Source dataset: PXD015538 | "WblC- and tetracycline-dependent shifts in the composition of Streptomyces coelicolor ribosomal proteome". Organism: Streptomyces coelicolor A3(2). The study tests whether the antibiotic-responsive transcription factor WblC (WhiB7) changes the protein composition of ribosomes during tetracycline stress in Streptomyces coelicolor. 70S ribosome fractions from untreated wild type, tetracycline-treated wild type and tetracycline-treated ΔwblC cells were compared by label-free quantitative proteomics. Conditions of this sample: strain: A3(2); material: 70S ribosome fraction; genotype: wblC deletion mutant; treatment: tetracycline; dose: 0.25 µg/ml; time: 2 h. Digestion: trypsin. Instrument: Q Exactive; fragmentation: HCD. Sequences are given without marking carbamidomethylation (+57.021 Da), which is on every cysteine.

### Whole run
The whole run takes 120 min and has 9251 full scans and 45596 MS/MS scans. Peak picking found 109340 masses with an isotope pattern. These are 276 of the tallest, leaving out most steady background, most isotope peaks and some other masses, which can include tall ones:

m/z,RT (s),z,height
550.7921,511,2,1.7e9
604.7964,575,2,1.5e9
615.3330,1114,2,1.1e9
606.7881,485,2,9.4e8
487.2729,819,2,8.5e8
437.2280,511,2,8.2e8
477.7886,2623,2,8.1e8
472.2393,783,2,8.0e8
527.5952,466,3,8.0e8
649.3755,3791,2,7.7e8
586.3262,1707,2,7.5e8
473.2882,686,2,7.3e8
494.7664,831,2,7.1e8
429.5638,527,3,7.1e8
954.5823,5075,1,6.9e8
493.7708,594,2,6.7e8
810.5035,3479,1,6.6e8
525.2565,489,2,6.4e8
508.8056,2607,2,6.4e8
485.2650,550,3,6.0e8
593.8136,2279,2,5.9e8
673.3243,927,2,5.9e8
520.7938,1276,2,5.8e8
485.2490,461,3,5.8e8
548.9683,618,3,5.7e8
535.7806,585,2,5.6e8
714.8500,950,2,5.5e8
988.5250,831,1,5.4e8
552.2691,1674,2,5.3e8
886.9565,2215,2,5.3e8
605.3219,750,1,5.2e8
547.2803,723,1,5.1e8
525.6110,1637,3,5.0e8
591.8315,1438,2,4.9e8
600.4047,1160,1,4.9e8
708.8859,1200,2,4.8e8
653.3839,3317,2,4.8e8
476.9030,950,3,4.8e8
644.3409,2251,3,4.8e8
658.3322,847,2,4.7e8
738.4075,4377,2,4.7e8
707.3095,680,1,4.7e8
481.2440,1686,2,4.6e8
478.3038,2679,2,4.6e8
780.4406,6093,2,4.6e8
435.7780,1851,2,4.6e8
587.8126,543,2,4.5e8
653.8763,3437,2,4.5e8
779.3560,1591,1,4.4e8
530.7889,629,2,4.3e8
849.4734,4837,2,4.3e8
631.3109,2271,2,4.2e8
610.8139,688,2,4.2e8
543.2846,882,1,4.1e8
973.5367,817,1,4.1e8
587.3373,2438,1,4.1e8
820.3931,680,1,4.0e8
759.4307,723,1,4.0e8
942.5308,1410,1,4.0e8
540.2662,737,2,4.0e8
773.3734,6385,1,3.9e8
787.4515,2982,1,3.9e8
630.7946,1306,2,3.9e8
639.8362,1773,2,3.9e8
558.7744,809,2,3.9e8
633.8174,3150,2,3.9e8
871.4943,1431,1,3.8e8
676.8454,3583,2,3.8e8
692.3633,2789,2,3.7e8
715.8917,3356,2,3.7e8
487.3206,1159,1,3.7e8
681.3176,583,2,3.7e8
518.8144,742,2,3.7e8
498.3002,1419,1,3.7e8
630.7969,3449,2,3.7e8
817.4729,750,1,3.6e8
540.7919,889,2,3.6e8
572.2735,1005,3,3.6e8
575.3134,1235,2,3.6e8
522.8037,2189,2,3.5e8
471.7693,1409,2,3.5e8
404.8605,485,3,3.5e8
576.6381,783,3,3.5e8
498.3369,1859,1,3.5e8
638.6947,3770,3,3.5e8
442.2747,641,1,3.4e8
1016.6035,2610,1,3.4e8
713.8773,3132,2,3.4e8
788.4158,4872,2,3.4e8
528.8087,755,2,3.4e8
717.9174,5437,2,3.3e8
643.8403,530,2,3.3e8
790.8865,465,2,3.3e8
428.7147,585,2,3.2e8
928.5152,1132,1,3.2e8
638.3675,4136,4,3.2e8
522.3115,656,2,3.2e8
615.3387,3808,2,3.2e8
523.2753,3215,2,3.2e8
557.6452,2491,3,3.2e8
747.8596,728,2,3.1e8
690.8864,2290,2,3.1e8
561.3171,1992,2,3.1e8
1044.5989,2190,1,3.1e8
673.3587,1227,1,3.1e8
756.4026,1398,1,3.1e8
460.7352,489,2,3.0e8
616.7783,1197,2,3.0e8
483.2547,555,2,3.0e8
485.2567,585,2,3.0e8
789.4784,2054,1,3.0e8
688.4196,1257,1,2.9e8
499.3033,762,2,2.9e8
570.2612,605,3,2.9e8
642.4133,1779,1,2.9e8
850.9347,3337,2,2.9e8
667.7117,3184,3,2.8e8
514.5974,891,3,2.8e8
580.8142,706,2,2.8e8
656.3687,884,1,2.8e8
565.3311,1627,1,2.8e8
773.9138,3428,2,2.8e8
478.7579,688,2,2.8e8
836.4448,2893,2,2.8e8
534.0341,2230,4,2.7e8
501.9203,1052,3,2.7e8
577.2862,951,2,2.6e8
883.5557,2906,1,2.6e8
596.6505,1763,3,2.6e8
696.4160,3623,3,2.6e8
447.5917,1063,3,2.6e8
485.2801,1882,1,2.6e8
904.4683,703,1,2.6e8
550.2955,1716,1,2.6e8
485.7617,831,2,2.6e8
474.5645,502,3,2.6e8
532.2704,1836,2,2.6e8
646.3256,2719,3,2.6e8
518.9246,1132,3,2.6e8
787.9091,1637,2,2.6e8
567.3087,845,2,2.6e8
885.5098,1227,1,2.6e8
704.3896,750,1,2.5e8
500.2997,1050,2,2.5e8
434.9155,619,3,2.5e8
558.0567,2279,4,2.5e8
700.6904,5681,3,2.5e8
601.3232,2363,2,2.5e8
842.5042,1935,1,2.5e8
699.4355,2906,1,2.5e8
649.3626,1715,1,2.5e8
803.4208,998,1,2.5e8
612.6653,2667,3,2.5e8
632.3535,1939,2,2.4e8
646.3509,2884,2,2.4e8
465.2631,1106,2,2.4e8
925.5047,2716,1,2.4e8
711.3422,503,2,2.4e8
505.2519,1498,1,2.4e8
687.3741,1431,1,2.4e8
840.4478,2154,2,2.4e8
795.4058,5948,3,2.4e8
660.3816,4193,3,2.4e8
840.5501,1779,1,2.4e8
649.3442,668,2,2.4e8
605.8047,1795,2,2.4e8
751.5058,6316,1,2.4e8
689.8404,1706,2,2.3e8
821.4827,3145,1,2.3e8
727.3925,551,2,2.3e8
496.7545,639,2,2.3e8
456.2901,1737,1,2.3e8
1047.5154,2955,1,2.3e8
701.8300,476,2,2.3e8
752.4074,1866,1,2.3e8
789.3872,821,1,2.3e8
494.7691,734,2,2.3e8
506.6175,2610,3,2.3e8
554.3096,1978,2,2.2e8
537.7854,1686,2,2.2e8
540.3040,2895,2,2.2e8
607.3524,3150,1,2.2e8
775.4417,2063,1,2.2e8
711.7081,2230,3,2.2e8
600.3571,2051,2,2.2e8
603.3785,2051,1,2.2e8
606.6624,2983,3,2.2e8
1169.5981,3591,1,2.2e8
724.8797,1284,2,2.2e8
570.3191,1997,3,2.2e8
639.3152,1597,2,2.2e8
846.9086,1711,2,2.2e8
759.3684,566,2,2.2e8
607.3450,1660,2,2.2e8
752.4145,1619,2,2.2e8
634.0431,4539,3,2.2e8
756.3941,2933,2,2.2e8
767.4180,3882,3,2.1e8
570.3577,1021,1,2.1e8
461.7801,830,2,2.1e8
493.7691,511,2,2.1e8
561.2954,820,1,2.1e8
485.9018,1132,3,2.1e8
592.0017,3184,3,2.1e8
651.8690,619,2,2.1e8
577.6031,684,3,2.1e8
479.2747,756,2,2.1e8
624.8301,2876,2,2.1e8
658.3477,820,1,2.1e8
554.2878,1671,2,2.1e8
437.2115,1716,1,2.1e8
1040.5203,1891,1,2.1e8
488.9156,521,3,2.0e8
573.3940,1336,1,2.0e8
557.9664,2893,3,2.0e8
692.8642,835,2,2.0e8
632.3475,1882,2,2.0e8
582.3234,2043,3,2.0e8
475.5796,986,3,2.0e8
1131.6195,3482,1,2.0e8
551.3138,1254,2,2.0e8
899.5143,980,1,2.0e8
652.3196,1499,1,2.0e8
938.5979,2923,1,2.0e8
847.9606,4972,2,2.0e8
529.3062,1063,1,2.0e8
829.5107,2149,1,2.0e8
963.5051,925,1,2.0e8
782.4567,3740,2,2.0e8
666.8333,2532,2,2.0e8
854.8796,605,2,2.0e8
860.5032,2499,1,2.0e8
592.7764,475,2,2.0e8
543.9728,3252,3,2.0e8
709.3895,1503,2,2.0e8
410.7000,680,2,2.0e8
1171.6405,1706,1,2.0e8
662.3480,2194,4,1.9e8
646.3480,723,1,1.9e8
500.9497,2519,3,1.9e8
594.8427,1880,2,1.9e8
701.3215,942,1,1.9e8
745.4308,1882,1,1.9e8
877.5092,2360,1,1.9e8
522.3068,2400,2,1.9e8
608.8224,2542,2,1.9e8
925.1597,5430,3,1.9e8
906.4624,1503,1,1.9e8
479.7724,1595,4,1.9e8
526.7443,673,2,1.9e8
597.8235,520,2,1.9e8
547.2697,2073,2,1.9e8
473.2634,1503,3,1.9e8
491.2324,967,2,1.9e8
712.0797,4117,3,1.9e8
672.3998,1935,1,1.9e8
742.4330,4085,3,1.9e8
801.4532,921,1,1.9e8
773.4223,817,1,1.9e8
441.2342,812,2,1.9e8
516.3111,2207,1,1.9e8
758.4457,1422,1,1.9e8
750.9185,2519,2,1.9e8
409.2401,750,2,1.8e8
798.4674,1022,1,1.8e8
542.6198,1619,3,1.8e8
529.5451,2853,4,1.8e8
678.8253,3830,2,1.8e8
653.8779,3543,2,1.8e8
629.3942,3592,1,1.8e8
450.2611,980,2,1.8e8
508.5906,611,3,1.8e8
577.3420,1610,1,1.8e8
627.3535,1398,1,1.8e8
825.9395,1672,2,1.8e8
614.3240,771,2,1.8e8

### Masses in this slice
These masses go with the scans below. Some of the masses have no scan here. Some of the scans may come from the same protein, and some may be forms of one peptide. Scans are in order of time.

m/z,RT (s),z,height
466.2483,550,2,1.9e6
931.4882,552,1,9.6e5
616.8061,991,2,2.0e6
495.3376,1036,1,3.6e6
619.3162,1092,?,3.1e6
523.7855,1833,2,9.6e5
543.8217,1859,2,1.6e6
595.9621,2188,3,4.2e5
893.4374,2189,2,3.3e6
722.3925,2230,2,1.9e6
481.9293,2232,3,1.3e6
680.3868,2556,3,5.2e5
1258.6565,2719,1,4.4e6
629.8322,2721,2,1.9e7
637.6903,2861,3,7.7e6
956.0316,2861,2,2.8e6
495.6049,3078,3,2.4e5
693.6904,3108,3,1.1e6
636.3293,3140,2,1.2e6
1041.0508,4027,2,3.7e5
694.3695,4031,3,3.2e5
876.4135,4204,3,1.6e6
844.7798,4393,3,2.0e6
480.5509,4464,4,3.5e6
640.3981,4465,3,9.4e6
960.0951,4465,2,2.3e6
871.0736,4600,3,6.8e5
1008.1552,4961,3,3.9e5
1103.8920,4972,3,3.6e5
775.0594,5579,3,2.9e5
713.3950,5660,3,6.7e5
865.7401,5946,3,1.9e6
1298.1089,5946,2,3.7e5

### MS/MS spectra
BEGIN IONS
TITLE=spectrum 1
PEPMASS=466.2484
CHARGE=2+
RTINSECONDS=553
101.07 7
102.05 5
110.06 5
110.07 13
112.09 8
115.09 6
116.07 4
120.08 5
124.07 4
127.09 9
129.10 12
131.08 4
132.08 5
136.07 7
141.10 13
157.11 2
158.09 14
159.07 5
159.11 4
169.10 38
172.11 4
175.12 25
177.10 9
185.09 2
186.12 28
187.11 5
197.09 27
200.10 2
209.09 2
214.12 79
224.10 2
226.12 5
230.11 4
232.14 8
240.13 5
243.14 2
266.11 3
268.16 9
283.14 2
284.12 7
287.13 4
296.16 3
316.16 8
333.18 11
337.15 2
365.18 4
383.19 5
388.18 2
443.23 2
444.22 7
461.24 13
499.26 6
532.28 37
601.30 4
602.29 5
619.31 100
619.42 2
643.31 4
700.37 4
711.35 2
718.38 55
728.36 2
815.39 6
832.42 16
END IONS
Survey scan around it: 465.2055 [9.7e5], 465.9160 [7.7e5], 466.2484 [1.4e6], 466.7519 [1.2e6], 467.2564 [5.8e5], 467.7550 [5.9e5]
Call: VNVSAQTGR - 99%
From: GTPase Der (der, Q9EWW8)
Marked peaks: 101.07 imm(Q) | 112.09 imm(R-NH3) | 131.08 SA-CO internal | 157.11 y1-H2O+ | 158.09 y1-NH3+ | 159.07 SA internal | 159.11 VS-CO internal | 169.10 VS-H2O internal | 172.11 AQ-CO internal | 175.12 y1+ | 186.12 a2+ | 187.11 VS internal | 197.09 b2-NH3+ | 200.10 AQ internal | 214.12 b2+ | 230.11 QT internal | 232.14 y2+ | 287.13 SAQ internal | 296.16 b3-NH3+ | 316.16 y3-NH3+ | 333.18 y3+ | 383.19 b4-NH3+ | 388.18 SAQT internal | 443.23 y4-H2O+ | 444.22 y4-NH3+ | 461.24 y4+ | 532.28 y5+ | 601.30 y6-H2O+ | 602.29 y6-NH3+ | 619.31 y6+ | 718.38 y7+ | 815.39 y8-NH3+ | 832.42 y8+

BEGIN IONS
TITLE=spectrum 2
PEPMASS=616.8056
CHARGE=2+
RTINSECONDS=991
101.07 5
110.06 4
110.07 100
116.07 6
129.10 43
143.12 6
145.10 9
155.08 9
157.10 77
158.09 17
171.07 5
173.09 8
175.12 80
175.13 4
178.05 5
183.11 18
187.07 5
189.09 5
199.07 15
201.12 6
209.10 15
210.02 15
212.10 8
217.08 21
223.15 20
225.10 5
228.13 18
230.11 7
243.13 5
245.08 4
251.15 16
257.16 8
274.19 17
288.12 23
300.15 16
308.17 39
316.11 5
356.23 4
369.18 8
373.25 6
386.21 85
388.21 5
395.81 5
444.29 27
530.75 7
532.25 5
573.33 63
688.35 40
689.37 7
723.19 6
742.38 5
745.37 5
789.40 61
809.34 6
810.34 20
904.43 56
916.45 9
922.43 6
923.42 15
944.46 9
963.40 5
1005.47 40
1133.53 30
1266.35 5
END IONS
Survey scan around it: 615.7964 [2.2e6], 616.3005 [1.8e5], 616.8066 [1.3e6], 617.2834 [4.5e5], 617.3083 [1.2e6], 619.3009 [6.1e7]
Call: VGATDTDEAVVR - 99%
From: GTPase Der (der, Q9EWW8)
Marked peaks: 129.10 a2+ | 145.10 AT-CO internal | 155.08 AT-H2O internal | 157.10 b2+ | 158.09 y1-NH3+ | 173.09 AT internal | 175.12 y1+ | 189.09 TD-CO internal | 199.07 TD-H2O internal | 212.10 GAT-H2O internal | 217.08 TD internal | 228.13 b3+ | 230.11 GAT internal | 245.08 DE internal | 257.16 y2-NH3+ | 274.19 y2+ | 288.12 ATD internal | 300.15 EAV internal | 316.11 DEA internal | 356.23 y3-NH3+ | 373.25 y3+ | 444.29 y4+ | 573.33 y5+ | 688.35 y6+ | 789.40 y7+ | 904.43 y8+ | 1005.47 y9+ | 1133.53 y11+

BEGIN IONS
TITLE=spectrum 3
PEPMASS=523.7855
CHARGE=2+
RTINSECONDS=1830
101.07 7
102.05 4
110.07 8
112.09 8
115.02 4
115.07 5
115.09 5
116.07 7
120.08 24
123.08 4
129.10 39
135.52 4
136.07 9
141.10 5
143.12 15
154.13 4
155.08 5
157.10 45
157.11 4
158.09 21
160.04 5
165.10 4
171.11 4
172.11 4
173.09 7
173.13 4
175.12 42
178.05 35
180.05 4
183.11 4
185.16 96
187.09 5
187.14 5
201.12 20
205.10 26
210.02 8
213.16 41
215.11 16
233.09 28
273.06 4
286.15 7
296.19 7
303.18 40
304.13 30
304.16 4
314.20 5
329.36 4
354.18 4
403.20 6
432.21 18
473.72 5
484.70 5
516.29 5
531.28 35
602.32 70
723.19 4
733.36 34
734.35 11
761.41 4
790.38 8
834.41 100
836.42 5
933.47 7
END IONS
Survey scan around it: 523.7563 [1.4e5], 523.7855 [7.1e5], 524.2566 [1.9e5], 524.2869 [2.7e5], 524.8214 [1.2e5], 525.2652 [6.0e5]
Call: IVTMAVEAGR - 99%
From: GTPase Der (der, Q9EWW8)
Marked peaks: 102.05 imm(E) | 112.09 imm(R-NH3) | 143.12 AV-CO internal | 157.11 y1-H2O+ | 158.09 y1-NH3+ | 171.11 AV internal | 173.13 VT-CO internal | 175.12 y1+ | 183.11 VT-H2O internal | 185.16 a2+ | 201.12 VT internal | 205.10 TM-CO internal | 213.16 b2+ | 215.11 y2-NH3+ | 233.09 TM internal | 286.15 y3-NH3+ | 296.19 b3-H2O+ | 303.18 y3+ | 304.13 TMA internal | 314.20 b3+ | 403.20 VTMA internal | 432.21 y4+ | 516.29 b5+ | 531.28 y5+ | 602.32 y6+ | 733.36 y7+ | 834.41 y8+ | 933.47 y9+

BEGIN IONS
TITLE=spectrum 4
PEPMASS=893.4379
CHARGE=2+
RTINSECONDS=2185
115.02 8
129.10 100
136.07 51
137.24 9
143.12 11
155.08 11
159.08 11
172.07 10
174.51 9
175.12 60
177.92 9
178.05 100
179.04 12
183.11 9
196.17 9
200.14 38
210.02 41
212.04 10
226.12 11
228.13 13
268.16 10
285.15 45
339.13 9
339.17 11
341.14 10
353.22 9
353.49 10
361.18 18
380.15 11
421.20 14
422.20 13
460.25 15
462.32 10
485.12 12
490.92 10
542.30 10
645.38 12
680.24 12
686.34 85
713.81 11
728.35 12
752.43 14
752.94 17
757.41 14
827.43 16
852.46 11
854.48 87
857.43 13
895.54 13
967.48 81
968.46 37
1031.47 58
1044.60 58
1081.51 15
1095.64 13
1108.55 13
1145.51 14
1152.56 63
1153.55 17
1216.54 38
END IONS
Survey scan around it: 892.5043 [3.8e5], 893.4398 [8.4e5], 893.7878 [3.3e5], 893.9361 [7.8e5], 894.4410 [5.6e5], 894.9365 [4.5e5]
Call: ATINGIANPTM[+15.9949]PEVGER - 99%
From: Polyribonucleotide nucleotidyltransferase (pnp, Q8CJQ6)
Marked peaks: 155.08 b2-H2O+ | 175.12 y1+ | 268.16 b3-H2O+ | 285.15 ING internal | 361.18 y3+ | 460.25 y4+ | 686.34 y6+ | 852.46 b9+ | 967.48 y9-CH4SO+ | 1031.47 y9+ | 1145.51 y10+ | 1216.54 y11+

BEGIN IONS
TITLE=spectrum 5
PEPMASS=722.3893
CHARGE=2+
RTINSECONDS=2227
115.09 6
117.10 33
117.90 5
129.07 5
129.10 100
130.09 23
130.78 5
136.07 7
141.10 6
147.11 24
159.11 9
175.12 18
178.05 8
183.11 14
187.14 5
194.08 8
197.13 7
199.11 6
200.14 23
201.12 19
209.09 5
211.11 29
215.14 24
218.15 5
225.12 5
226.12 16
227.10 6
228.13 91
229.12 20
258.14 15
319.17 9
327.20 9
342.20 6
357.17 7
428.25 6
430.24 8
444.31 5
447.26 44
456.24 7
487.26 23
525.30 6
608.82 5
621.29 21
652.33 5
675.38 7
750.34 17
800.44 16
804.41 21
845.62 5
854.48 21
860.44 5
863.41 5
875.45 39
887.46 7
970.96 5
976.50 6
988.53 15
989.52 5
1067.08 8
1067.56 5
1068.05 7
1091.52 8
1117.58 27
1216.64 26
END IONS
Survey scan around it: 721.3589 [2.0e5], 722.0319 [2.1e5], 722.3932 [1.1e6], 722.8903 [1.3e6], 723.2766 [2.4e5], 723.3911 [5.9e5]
Call: VQVEIAEIDSRGK - 99%
From: Polyribonucleotide nucleotidyltransferase (pnp, Q8CJQ6)
Marked peaks: 129.10 y1-H2O+ | 130.09 y1-NH3+ | 147.11 y1+ | 200.14 a2+ | 201.12 VE-CO internal | 211.11 b2-NH3+ | 228.13 b2+ | 229.12 VE internal | 327.20 b3+ | 342.20 VEI internal | 357.17 QVE internal | 428.25 a4+ | 430.24 y4-NH3+ | 447.26 y4+ | 456.24 b4+ | 608.82 y11++ | 675.38 y6+ | 804.41 y7+ | 875.45 y8+ | 988.53 y9+ | 1117.58 y10+ | 1216.64 y11+

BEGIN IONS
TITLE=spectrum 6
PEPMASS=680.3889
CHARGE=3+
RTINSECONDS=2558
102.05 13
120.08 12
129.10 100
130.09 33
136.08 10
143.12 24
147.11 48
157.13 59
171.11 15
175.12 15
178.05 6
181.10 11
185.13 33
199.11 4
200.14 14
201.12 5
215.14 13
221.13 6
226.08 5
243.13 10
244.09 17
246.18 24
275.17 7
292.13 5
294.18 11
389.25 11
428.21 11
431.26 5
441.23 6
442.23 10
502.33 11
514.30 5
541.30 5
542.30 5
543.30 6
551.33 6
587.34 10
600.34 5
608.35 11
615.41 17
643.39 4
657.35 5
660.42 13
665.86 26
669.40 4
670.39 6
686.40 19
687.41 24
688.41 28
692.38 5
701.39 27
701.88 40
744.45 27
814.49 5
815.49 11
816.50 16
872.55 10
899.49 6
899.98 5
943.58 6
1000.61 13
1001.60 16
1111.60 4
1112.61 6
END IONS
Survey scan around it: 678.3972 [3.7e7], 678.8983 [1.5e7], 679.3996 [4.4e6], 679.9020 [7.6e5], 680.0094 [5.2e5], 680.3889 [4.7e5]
Call: no reliable match

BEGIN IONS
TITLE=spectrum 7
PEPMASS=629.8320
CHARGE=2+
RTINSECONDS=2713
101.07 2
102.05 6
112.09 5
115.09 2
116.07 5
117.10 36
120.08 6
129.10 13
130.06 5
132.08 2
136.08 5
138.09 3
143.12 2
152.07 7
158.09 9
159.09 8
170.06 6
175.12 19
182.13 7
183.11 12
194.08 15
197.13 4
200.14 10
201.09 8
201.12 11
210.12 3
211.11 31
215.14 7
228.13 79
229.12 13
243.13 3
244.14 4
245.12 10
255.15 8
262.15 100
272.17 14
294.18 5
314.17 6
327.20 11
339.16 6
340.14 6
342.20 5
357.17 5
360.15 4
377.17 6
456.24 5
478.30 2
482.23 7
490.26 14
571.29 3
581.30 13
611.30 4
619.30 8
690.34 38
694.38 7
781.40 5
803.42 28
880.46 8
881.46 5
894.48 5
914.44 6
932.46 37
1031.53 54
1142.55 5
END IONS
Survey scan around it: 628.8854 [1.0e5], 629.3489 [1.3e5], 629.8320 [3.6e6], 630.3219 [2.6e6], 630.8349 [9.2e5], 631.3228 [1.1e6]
Against scan 5, the neutral mass is about 185.11 Da lighter. The peaks in common include that scan's b2+, b3+ and b4+. Moved by the same mass: scan 5's y4+ to 262.15 (y2+ here), y6+ to 490.26 (y4+ here), y7+ to 619.30 (y5+ here), y8+ to 690.34 (y6+ here), y9+ to 803.42 (y7+ here).
Call: VQVEIAEIDSR - 99%
From: Polyribonucleotide nucleotidyltransferase (pnp, Q8CJQ6)
Marked peaks: 101.07 imm(Q) | 102.05 imm(E) | 112.09 imm(R-NH3) | 158.09 y1-NH3+ | 175.12 y1+ | 200.14 a2+ | 201.09 AE internal | 201.12 VE-CO internal | 210.12 b2-H2O+ | 211.11 b2-NH3+ | 215.14 EI-CO internal | 228.13 b2+ | 229.12 VE internal | 243.13 EI internal | 244.14 y2-H2O+ | 245.12 y2-NH3+ | 262.15 y2+ | 314.17 EIA internal | 327.20 b3+ | 339.16 QVE-H2O internal | 342.20 VEI internal | 357.17 QVE internal | 360.15 y3-NH3+ | 377.17 y3+ | 456.24 b4+ | 490.26 y4+ | 571.29 y10-H2O++ | 619.30 y5+ | 690.34 y6+ | 803.42 y7+ | 914.44 y8-H2O+ | 932.46 y8+ | 1031.53 y9+ | 1142.55 y10-NH3+

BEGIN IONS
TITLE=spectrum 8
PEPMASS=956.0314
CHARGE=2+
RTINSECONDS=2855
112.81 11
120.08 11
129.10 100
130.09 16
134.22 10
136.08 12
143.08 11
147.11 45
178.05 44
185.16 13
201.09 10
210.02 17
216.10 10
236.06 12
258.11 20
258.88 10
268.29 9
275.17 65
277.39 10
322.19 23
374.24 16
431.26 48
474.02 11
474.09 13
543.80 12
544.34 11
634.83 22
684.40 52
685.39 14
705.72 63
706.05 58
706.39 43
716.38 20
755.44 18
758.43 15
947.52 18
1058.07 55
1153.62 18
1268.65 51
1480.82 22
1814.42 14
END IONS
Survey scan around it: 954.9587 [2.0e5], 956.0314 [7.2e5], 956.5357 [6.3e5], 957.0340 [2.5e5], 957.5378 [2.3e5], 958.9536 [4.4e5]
Call: LAGGKRVENVEDVLGVGAK - 90%
From: Polyribonucleotide nucleotidyltransferase (pnp, Q8CJQ6)
Marked peaks: 129.10 y1-H2O+ | 130.09 y1-NH3+ | 147.11 y1+ | 275.17 y3+ | 374.24 y4+ | 431.26 y5+ | 544.34 y6+ | 634.83 b12++ | 758.43 y8+ | 947.52 prec-NH3++ | 1153.62 b11+ | 1268.65 b12+ | 1480.82 b14+

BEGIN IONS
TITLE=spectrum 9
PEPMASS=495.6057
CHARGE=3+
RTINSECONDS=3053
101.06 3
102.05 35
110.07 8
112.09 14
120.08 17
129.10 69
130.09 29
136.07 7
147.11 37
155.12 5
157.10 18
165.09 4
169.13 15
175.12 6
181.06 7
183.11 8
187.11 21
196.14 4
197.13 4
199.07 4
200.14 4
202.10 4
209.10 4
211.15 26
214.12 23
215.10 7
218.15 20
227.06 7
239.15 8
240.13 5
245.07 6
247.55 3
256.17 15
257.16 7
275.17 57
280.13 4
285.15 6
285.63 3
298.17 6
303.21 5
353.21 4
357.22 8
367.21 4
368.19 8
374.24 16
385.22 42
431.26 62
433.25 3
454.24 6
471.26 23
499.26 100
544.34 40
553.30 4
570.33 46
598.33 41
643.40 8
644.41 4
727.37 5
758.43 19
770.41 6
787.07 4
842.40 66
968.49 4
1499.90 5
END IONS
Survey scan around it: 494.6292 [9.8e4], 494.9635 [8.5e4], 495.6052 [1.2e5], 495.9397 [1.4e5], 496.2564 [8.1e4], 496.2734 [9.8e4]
Against scan 8, this peptide measures about 426.25 Da lighter. Shared peaks include scan 8's y1+, y3+, y4+, y5+, y6+ and y8+. Shifted by that mass: that scan's b11+ to 727.37 (b6+ here), b12+ to 842.40 (b7+ here).
Call: RVENVEDVLGVGAK - 99%
From: Polyribonucleotide nucleotidyltransferase (pnp, Q8CJQ6)
Marked peaks: 102.05 imm(E) | 112.09 imm(R-NH3) | 120.08 b2-NH3++ | 129.10 y1-H2O+ | 130.09 y1-NH3+ | 147.11 y1+ | 157.10 GV internal | 187.11 DV-CO internal | 200.14 y2-H2O+ | 214.12 NV internal | 215.10 DV internal | 218.15 y2+ | 227.06 ED-H2O internal | 239.15 b2-NH3+ | 245.07 ED internal | 256.17 b2+ | 257.16 y3-H2O+ | 275.17 y3+ | 285.15 GVGA internal | 357.22 a3+ | 367.21 b3-H2O+ | 368.19 b3-NH3+ | 374.24 y4+ | 385.22 b3+ | 431.26 y5+ | 471.26 a4+ | 499.26 b4+ | 544.34 y6+ | 570.33 a5+ | 598.33 b5+ | 727.37 b6+ | 758.43 y8+ | 842.40 b7+

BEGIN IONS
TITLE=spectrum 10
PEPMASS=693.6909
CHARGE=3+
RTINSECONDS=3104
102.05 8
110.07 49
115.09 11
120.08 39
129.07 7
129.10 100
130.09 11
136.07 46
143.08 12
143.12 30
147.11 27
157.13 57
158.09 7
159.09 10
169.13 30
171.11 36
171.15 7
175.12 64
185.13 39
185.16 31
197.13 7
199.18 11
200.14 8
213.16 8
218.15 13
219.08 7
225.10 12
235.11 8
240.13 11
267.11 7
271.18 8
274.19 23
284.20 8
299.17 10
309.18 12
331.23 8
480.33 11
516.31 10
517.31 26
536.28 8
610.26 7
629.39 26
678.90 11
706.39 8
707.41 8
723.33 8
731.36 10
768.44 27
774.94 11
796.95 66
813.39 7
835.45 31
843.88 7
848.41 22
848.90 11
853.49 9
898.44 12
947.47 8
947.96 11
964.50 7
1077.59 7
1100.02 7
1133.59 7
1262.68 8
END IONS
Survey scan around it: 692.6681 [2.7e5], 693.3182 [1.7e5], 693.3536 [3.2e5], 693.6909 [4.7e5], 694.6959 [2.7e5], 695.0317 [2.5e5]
Call: AIVVAYNKWDTLDEERR picked at isotope +1 - 60%
From: GTPase Der (der, Q9EWW8), if the peptide is right
Marked peaks: 102.05 imm(E) | 136.07 imm(Y) | 157.13 a2+ | 158.09 y1-NH3+ | 159.09 imm(W) | 175.12 y1+ | 185.13 b2+ | 284.20 b3+ | 731.36 y11++ | 848.41 y13++ | 947.47 y15++

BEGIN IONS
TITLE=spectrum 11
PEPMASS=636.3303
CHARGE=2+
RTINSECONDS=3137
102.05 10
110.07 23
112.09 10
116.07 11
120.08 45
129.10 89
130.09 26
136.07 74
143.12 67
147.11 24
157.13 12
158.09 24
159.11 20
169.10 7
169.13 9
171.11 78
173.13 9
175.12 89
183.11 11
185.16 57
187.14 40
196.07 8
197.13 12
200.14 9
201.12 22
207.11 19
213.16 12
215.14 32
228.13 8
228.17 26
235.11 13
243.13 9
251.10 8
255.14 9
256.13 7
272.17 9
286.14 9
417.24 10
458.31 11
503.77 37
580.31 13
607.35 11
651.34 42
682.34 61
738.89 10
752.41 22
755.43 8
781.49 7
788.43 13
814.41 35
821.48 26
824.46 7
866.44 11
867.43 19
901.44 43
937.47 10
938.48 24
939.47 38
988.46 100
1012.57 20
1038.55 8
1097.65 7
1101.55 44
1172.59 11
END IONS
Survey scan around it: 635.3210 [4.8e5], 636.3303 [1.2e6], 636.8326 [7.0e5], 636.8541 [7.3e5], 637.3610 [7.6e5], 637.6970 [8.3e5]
Call: VALSSYAYLER - 99%
From: histidine kinase (cvnA2, O86522)
Marked peaks: 102.05 imm(E) | 112.09 imm(R-NH3) | 136.07 imm(Y) | 143.12 a2+ | 158.09 y1-NH3+ | 171.11 b2+ | 175.12 y1+ | 417.24 y3+ | 580.31 y4+ | 651.34 y5+ | 814.41 y6+ | 901.44 y7+ | 988.46 y8+ | 1101.55 y9+ | 1172.59 y10+

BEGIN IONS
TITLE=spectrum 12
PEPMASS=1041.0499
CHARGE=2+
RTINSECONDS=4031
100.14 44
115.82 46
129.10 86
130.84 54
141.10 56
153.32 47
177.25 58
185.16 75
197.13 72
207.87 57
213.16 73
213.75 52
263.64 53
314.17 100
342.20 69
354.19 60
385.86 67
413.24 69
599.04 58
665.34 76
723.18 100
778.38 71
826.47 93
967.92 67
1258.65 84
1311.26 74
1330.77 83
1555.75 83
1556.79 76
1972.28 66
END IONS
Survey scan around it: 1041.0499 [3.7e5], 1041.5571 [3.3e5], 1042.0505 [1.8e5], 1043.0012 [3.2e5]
Call: VLEALPEAPAQTFGTAVGGPR - 90%
From: GTPase Der (der, Q9EWW8)
Marked peaks: 185.16 a2+ | 213.16 b2+ | 314.17 LEA internal | 342.20 b3+ | 413.24 b4+ | 665.34 y14++ | 778.38 y16++ | 1258.65 y13+

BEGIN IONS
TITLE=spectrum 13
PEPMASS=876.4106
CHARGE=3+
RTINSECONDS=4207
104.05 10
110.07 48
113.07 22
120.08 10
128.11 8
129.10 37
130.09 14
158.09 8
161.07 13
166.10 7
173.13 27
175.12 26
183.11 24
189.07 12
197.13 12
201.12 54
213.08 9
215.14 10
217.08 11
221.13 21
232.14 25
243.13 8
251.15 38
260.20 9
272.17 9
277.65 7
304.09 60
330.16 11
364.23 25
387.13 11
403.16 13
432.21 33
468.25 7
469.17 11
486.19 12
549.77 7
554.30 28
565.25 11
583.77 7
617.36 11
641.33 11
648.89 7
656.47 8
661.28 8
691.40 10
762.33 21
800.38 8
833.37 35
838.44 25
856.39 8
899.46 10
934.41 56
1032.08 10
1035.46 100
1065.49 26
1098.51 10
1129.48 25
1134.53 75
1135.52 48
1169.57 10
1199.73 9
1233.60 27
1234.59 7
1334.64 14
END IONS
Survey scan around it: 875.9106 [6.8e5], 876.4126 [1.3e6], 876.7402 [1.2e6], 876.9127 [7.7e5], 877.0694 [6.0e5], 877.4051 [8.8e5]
Call: LHILDVM[+15.9949]MEAIDTPDEM[+15.9949]SPNAPR - 85%
From: Polyribonucleotide nucleotidyltransferase (pnp, Q8CJQ6)
Marked peaks: 104.05 imm(M) | 110.07 imm(H) | 158.09 y1-NH3+ | 175.12 y1+ | 251.15 b2+ | 272.17 y2+ | 277.65 y5++ | 330.16 IDT internal | 364.23 b3+ | 549.77 b9++ | 554.30 y5+ | 565.25 y10++ | 641.33 y6+ | 691.40 b6+ | 838.44 b7+ | 1065.49 y10-CH4SO+ | 1098.51 b9+ | 1129.48 y10+ | 1169.57 b10+
Likely interfering peptide: GMDITVVTTATNDAEGR (2+), giving 189.07 b2+ | 232.14 y2+ | 304.09 b3+ | 432.21 y4+ | 762.33 y7+ | 833.37 y8+ | 934.41 y9+ | 1035.46 y10+ | 1134.53 y11+ | 1233.60 y12+ | 1334.64 y13+

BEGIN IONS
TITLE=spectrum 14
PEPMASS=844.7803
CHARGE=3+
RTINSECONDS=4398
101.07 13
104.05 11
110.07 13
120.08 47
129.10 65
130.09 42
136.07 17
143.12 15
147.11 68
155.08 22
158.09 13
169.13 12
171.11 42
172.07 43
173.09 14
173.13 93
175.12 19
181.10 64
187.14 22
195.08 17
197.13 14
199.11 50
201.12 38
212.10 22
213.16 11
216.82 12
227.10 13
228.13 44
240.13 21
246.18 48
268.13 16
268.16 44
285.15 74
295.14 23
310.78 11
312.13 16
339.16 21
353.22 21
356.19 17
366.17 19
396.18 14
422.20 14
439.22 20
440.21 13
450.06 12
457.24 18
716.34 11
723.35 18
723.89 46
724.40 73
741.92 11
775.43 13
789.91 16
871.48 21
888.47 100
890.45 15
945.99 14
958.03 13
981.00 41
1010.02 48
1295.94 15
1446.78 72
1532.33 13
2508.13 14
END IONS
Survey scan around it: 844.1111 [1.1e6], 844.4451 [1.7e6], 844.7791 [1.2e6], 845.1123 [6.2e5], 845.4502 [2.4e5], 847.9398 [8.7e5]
Call: ATINGIANPTMPEVGERYLGTVVK picked at isotope +2 - 90%
From: Polyribonucleotide nucleotidyltransferase (pnp, Q8CJQ6)
Marked peaks: 104.05 imm(M) | 129.10 y1-H2O+ | 130.09 y1-NH3+ | 136.07 imm(Y) | 147.11 y1+ | 155.08 b2-H2O+ | 173.09 b2+ | 173.13 y3++ | 246.18 y2+ | 268.16 b3-H2O+ | 285.15 ING internal | 356.19 NGIA internal | 439.22 b5-H2O+ | 440.21 b5-NH3+ | 457.24 b5+ | 723.89 y13++ | 724.40 y13++ isotope | 888.47 y16++ | 981.00 y18++ | 1446.78 y13+

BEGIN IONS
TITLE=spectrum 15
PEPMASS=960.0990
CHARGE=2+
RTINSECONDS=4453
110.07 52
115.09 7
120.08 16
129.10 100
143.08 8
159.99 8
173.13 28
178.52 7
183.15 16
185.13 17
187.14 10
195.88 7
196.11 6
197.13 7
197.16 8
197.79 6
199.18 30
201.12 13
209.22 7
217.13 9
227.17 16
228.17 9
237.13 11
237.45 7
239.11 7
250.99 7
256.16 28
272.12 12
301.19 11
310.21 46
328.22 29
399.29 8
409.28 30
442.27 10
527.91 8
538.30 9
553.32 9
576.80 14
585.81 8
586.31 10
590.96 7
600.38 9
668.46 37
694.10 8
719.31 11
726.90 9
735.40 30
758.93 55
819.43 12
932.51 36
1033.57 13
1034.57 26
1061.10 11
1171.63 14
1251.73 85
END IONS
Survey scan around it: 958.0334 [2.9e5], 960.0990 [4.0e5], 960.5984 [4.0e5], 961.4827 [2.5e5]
Call: IITVKIPVDKIGEVIGPK - 60%
From: Polyribonucleotide nucleotidyltransferase (pnp, Q8CJQ6), if the peptide is right
Marked peaks: 129.10 y1-H2O+ | 199.18 a2+ | 227.17 b2+ | 301.19 y3+ | 310.21 b3-H2O+ | 328.22 b3+ | 409.28 b4-H2O+ | 668.46 b6+ | 1251.73 y12+

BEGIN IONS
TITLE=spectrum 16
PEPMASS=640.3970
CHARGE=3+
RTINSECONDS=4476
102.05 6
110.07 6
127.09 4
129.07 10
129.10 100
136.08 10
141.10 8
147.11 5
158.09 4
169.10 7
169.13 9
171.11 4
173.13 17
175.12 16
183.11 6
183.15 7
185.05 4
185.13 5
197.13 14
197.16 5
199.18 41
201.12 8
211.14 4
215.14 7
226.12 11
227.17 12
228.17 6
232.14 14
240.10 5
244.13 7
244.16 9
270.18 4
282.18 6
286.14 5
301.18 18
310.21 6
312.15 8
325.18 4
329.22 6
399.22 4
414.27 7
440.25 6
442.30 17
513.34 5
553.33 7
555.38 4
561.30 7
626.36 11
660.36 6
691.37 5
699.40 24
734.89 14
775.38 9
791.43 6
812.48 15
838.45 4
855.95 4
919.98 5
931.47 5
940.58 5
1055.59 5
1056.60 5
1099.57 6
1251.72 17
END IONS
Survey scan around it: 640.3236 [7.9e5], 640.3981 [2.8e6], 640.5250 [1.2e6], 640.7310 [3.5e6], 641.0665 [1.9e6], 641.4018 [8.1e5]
Call: IITVKIPVDKIGEVIGPK - 99%
From: Polyribonucleotide nucleotidyltransferase (pnp, Q8CJQ6)
Marked peaks: 102.05 imm(E) | 129.10 y1-H2O+ | 147.11 y1+ | 199.18 a2+ | 227.17 b2+ | 244.16 y2+ | 270.18 VIG internal | 286.14 GEV internal | 301.18 y3+ | 310.21 b3-H2O+ | 312.15 PVD internal | 329.22 TVK internal | 399.22 IGEV internal | 414.27 y4+ | 440.25 PVDK internal | 442.30 ITVK internal | 513.34 y5+ | 553.33 PVDKI internal | 555.38 b5+ | 626.36 y12++ | 699.40 y7+ | 812.48 y8+ | 940.58 y9+ | 1055.59 y10+ | 1056.60 y10+ isotope | 1251.72 y12+

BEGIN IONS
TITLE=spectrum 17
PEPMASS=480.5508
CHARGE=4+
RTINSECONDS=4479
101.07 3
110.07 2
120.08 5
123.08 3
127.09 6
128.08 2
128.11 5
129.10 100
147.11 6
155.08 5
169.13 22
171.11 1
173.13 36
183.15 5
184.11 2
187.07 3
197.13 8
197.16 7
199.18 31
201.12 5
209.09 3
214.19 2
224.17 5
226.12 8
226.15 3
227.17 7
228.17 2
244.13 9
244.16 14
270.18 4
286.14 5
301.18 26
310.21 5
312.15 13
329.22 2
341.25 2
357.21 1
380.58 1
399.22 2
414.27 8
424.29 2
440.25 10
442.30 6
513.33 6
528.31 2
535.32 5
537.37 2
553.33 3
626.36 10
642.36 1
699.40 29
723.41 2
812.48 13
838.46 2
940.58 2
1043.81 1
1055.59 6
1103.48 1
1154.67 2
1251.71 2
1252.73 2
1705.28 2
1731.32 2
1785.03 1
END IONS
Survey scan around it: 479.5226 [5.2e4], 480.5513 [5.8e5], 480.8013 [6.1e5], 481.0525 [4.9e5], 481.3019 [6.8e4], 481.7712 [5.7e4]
The same neutral mass as scan 16, at another charge and at about the same time. The peaks in common include that scan's y4+, y5+, y7+, y8+, y9+, y10+, y12+ and y12++.
Call: IITVKIPVDKIGEVIGPK - 99%
From: Polyribonucleotide nucleotidyltransferase (pnp, Q8CJQ6)
Marked peaks: 129.10 y1-H2O+ | 147.11 y1+ | 199.18 a2+ | 226.15 y2-H2O+ | 227.17 b2+ | 244.16 y2+ | 270.18 VIG internal | 286.14 GEV internal | 301.18 y3+ | 310.21 b3-H2O+ | 312.15 PVD internal | 341.25 VKI internal | 357.21 DKI internal | 399.22 IGEV internal | 414.27 y4+ | 442.30 ITVK internal | 513.33 y5+ | 528.31 y10++ | 537.37 b5-H2O+ | 553.33 PVDKI internal | 626.36 y12++ | 699.40 y7+ | 812.48 y8+ | 940.58 y9+ | 1055.59 y10+ | 1154.67 y11+ | 1251.71 y12+

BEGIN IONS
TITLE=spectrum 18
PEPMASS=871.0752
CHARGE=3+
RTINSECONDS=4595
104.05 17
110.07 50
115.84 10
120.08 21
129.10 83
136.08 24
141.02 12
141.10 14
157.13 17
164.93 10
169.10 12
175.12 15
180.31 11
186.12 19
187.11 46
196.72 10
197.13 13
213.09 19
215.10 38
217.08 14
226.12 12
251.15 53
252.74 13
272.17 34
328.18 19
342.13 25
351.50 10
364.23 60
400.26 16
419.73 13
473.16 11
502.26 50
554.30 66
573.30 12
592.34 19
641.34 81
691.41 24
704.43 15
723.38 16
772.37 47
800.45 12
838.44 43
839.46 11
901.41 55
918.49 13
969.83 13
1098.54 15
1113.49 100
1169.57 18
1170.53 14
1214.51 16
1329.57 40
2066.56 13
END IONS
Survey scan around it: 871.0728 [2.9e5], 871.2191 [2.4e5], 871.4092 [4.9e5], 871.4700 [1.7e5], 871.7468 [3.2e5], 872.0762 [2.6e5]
Against scan 13, this peptide measures about 16.01 Da lighter. Recurring here: scan 13's b3+, b6+, b7+, b10+, y1+, y2+, y5+ and y6+. Shifted by that mass: scan 13's y10+ to 1113.49.
Call: LHILDVM[+15.9949]MEAIDTPDEMSPNAPR - 98%
From: Polyribonucleotide nucleotidyltransferase (pnp, Q8CJQ6)
Marked peaks: 104.05 imm(M) | 110.07 imm(H) | 141.10 AP-CO internal | 169.10 AP internal | 175.12 y1+ | 187.11 DV-CO internal | 213.09 PD internal | 215.10 DV internal | 217.08 DT internal | 251.15 b2+ | 272.17 y2+ | 328.18 LDV internal | 342.13 PDE internal | 364.23 b3+ | 419.73 b7++ | 473.16 PDEM internal | 554.30 y5+ | 592.34 b5+ | 641.34 y6+ | 691.41 b6+ | 772.37 y7+ | 838.44 b7+ | 901.41 y8+ | 1098.54 b9+ | 1113.49 y10+ | 1169.57 b10+ | 1170.53 b21++ | 1329.57 y12+

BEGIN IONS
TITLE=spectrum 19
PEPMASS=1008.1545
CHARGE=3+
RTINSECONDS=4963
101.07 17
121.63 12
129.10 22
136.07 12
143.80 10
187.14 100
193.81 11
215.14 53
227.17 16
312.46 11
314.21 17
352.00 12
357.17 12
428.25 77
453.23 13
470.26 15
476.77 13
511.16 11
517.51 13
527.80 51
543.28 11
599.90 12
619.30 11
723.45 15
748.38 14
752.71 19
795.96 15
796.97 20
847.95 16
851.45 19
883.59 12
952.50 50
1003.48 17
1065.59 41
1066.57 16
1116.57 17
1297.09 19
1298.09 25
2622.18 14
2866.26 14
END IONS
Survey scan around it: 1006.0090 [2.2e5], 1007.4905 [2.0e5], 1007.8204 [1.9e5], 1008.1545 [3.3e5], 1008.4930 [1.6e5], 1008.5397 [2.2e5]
Call: TAAELGFDDSRYAEIPDDIRELDPVGR picked at isotope +2 - 60%
From: histidine kinase (cvnA2, O86522), if the peptide is right
Marked peaks: 136.07 imm(Y) | 428.25 y4+ | 527.80 y9++ | 543.28 b6+ | 847.95 y15++ | 1297.09 b23++

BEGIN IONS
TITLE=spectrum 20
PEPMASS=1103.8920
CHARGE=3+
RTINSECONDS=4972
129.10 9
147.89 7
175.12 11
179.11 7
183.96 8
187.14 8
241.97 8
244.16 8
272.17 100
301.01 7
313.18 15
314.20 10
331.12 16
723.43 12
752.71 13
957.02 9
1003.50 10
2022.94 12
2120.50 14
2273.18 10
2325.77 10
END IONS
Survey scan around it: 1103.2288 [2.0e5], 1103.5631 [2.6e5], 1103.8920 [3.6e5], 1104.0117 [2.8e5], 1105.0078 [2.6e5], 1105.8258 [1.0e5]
Call: no reliable match

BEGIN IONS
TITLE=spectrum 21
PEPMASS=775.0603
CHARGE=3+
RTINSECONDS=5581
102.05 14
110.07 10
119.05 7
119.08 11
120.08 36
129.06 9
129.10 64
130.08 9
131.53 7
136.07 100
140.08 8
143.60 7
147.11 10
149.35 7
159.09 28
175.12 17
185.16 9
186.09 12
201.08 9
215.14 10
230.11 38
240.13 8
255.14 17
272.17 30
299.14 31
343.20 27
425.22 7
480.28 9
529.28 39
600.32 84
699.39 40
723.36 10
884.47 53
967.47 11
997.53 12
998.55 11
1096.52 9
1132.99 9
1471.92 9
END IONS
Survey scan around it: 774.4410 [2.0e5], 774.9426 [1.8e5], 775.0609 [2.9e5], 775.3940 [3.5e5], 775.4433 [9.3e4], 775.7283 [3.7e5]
Call: YYLEREIETELGQVAWAPR - 90%
From: GTPase Der (der, Q9EWW8)
Marked peaks: 102.05 imm(E) | 136.07 imm(Y) | 159.09 imm(W) | 175.12 y1+ | 186.09 GQ internal | 255.14 y2-NH3+ | 272.17 y2+ | 299.14 a2+ | 343.20 y3+ | 529.28 y4+ | 600.32 y5+ | 699.39 y6+ | 884.47 y8+ | 967.47 b7+ | 997.53 y9+ | 1096.52 b8+

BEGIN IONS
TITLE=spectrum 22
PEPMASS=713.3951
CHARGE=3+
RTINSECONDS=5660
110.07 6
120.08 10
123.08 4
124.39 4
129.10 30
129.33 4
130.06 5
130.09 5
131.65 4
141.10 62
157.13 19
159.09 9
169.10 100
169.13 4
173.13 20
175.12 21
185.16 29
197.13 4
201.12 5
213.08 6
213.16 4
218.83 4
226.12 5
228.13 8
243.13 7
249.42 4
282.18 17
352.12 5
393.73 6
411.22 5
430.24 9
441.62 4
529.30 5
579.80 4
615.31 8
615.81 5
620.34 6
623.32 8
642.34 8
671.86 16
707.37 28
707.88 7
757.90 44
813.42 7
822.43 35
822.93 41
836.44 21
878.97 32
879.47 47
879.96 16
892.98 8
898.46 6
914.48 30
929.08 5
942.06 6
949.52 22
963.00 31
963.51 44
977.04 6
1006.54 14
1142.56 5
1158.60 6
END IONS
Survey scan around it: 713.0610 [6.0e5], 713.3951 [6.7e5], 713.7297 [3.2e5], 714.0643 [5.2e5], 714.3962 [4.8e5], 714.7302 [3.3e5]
Call: LVPAIETALAGWETRVPTGR picked at isotope +1 - 99%
From: GTPase Der (der, Q9EWW8)
Marked peaks: 159.09 imm(W) | 175.12 y1+ | 185.16 a2+ | 213.16 b2+ | 282.18 PAI internal | 393.73 y7++ | 411.22 PAIE internal | 430.24 y4+ | 529.30 y5+ | 579.80 y10++ | 615.31 y11++ | 642.34 y18+++ | 671.86 y12++ | 707.37 y13++ | 757.90 y14++ | 813.42 y15-H2O++ | 822.43 y15++ | 822.93 y15++ isotope | 878.97 y16++ | 879.47 y16++ isotope | 898.46 y8-NH3+ | 914.48 y17++ | 963.00 y18++ | 963.51 y18++ isotope | 1158.60 y10+

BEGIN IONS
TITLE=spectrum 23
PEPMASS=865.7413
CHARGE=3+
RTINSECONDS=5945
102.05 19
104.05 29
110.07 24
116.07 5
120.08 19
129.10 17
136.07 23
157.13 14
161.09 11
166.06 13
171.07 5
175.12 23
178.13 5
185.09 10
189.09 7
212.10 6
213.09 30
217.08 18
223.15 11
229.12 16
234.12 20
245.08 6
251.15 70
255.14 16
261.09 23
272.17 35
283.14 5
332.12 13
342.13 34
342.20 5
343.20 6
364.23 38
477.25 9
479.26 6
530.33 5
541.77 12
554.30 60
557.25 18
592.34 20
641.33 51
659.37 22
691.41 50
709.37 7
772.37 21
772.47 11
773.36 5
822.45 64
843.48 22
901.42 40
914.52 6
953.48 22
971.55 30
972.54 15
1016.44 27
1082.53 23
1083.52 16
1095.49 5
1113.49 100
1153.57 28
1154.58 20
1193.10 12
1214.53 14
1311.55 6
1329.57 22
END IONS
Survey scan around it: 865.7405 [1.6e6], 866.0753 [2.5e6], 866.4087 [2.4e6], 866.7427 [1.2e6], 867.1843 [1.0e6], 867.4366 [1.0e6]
Relative to scan 18, the neutral mass is about 16.00 Da lighter. Recurring here: scan 18's y1+, y2+, y5+, y6+, y7+, y8+, y10+ and y12+. Shifted by that mass: that scan's b7+ to 822.45, b9+ to 1082.53, b10+ to 1153.57.
Call: LHILDVMMEAIDTPDEMSPNAPR - 99%
From: Polyribonucleotide nucleotidyltransferase (pnp, Q8CJQ6)
Marked peaks: 102.05 imm(E) | 104.05 imm(M) | 110.07 imm(H) | 175.12 y1+ | 185.09 SP internal | 189.09 DT-CO internal | 212.10 PN internal | 213.09 PD internal | 217.08 DT internal | 223.15 a2+ | 229.12 LD internal | 245.08 DE internal | 251.15 b2+ | 255.14 y2-NH3+ | 261.09 ME internal | 272.17 y2+ | 283.14 PNA internal | 332.12 MEA internal | 342.13 PDE internal | 342.20 ILD internal | 343.20 y3+ | 364.23 b3+ | 477.25 b8++ | 479.26 HILD internal | 541.77 b9++ | 554.30 y5+ | 557.25 y10++ | 592.34 b5+ | 641.33 y6+ | 691.41 b6+ | 772.37 y7+ | 822.45 b7+ | 901.42 y8+ | 953.48 b8+ | 1016.44 y9+ | 1082.53 b9+ | 1095.49 y10-H2O+ | 1113.49 y10+ | 1153.57 b10+ | 1214.53 y11+ | 1311.55 y12-H2O+ | 1329.57 y12+

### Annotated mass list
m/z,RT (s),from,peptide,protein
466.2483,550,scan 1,VNVSAQTGR,der
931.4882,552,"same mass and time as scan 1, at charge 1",VNVSAQTGR,der
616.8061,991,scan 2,VGATDTDEAVVR,der
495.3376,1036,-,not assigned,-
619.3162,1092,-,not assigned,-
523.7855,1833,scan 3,IVTMAVEAGR,der
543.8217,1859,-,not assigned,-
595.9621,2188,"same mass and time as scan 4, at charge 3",ATINGIANPTM[+15.9949]PEVGER,pnp
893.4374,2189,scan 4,ATINGIANPTM[+15.9949]PEVGER,pnp
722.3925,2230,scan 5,VQVEIAEIDSRGK,pnp
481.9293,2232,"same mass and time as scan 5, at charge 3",VQVEIAEIDSRGK,pnp
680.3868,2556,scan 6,not assigned,-
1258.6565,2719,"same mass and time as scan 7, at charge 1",VQVEIAEIDSR,pnp
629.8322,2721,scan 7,VQVEIAEIDSR,pnp
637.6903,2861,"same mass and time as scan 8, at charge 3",LAGGKRVENVEDVLGVGAK,pnp
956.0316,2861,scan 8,LAGGKRVENVEDVLGVGAK,pnp
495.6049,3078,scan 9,RVENVEDVLGVGAK,pnp
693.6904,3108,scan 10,AIVVAYNKWDTLDEERR picked at isotope +1 (uncertain),"der, if the peptide is right"
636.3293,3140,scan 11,VALSSYAYLER,cvnA2
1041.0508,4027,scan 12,VLEALPEAPAQTFGTAVGGPR,der
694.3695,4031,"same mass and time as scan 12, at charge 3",VLEALPEAPAQTFGTAVGGPR,der
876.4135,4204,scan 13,LHILDVM[+15.9949]MEAIDTPDEM[+15.9949]SPNAPR,pnp
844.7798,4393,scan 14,ATINGIANPTMPEVGERYLGTVVK picked at isotope +2,pnp
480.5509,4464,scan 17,IITVKIPVDKIGEVIGPK,pnp
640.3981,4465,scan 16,IITVKIPVDKIGEVIGPK,pnp
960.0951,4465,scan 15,IITVKIPVDKIGEVIGPK (uncertain),"pnp, if the peptide is right"
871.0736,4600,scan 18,LHILDVM[+15.9949]MEAIDTPDEMSPNAPR,pnp
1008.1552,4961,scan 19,TAAELGFDDSRYAEIPDDIRELDPVGR picked at isotope +2 (uncertain),"cvnA2, if the peptide is right"
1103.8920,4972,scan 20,not assigned,-
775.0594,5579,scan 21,YYLEREIETELGQVAWAPR,der
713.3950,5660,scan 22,LVPAIETALAGWETRVPTGR picked at isotope +1,der
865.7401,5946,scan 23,LHILDVMMEAIDTPDEMSPNAPR,pnp
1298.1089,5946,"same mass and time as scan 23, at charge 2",LHILDVMMEAIDTPDEMSPNAPR,pnp

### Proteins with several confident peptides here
- Scans 1, 2, 3, 12, 21 and 22: 6 peptides of GTPase Der (der, Q9EWW8). These scans cover residues 117-128, 182-202, 304-313, 331-358 and 363-382 of its 465 residues. Scan 10 may belong here too.
- Scans 4, 5, 7, 8, 9, 13, 14, 16, 17, 18 and 23: 8 peptides of Polyribonucleotide nucleotidyltransferase (pnp, Q8CJQ6). These scans cover residues 559-599, 637-660 and 686-717 of its 739 residues. Scan 15 may belong here too.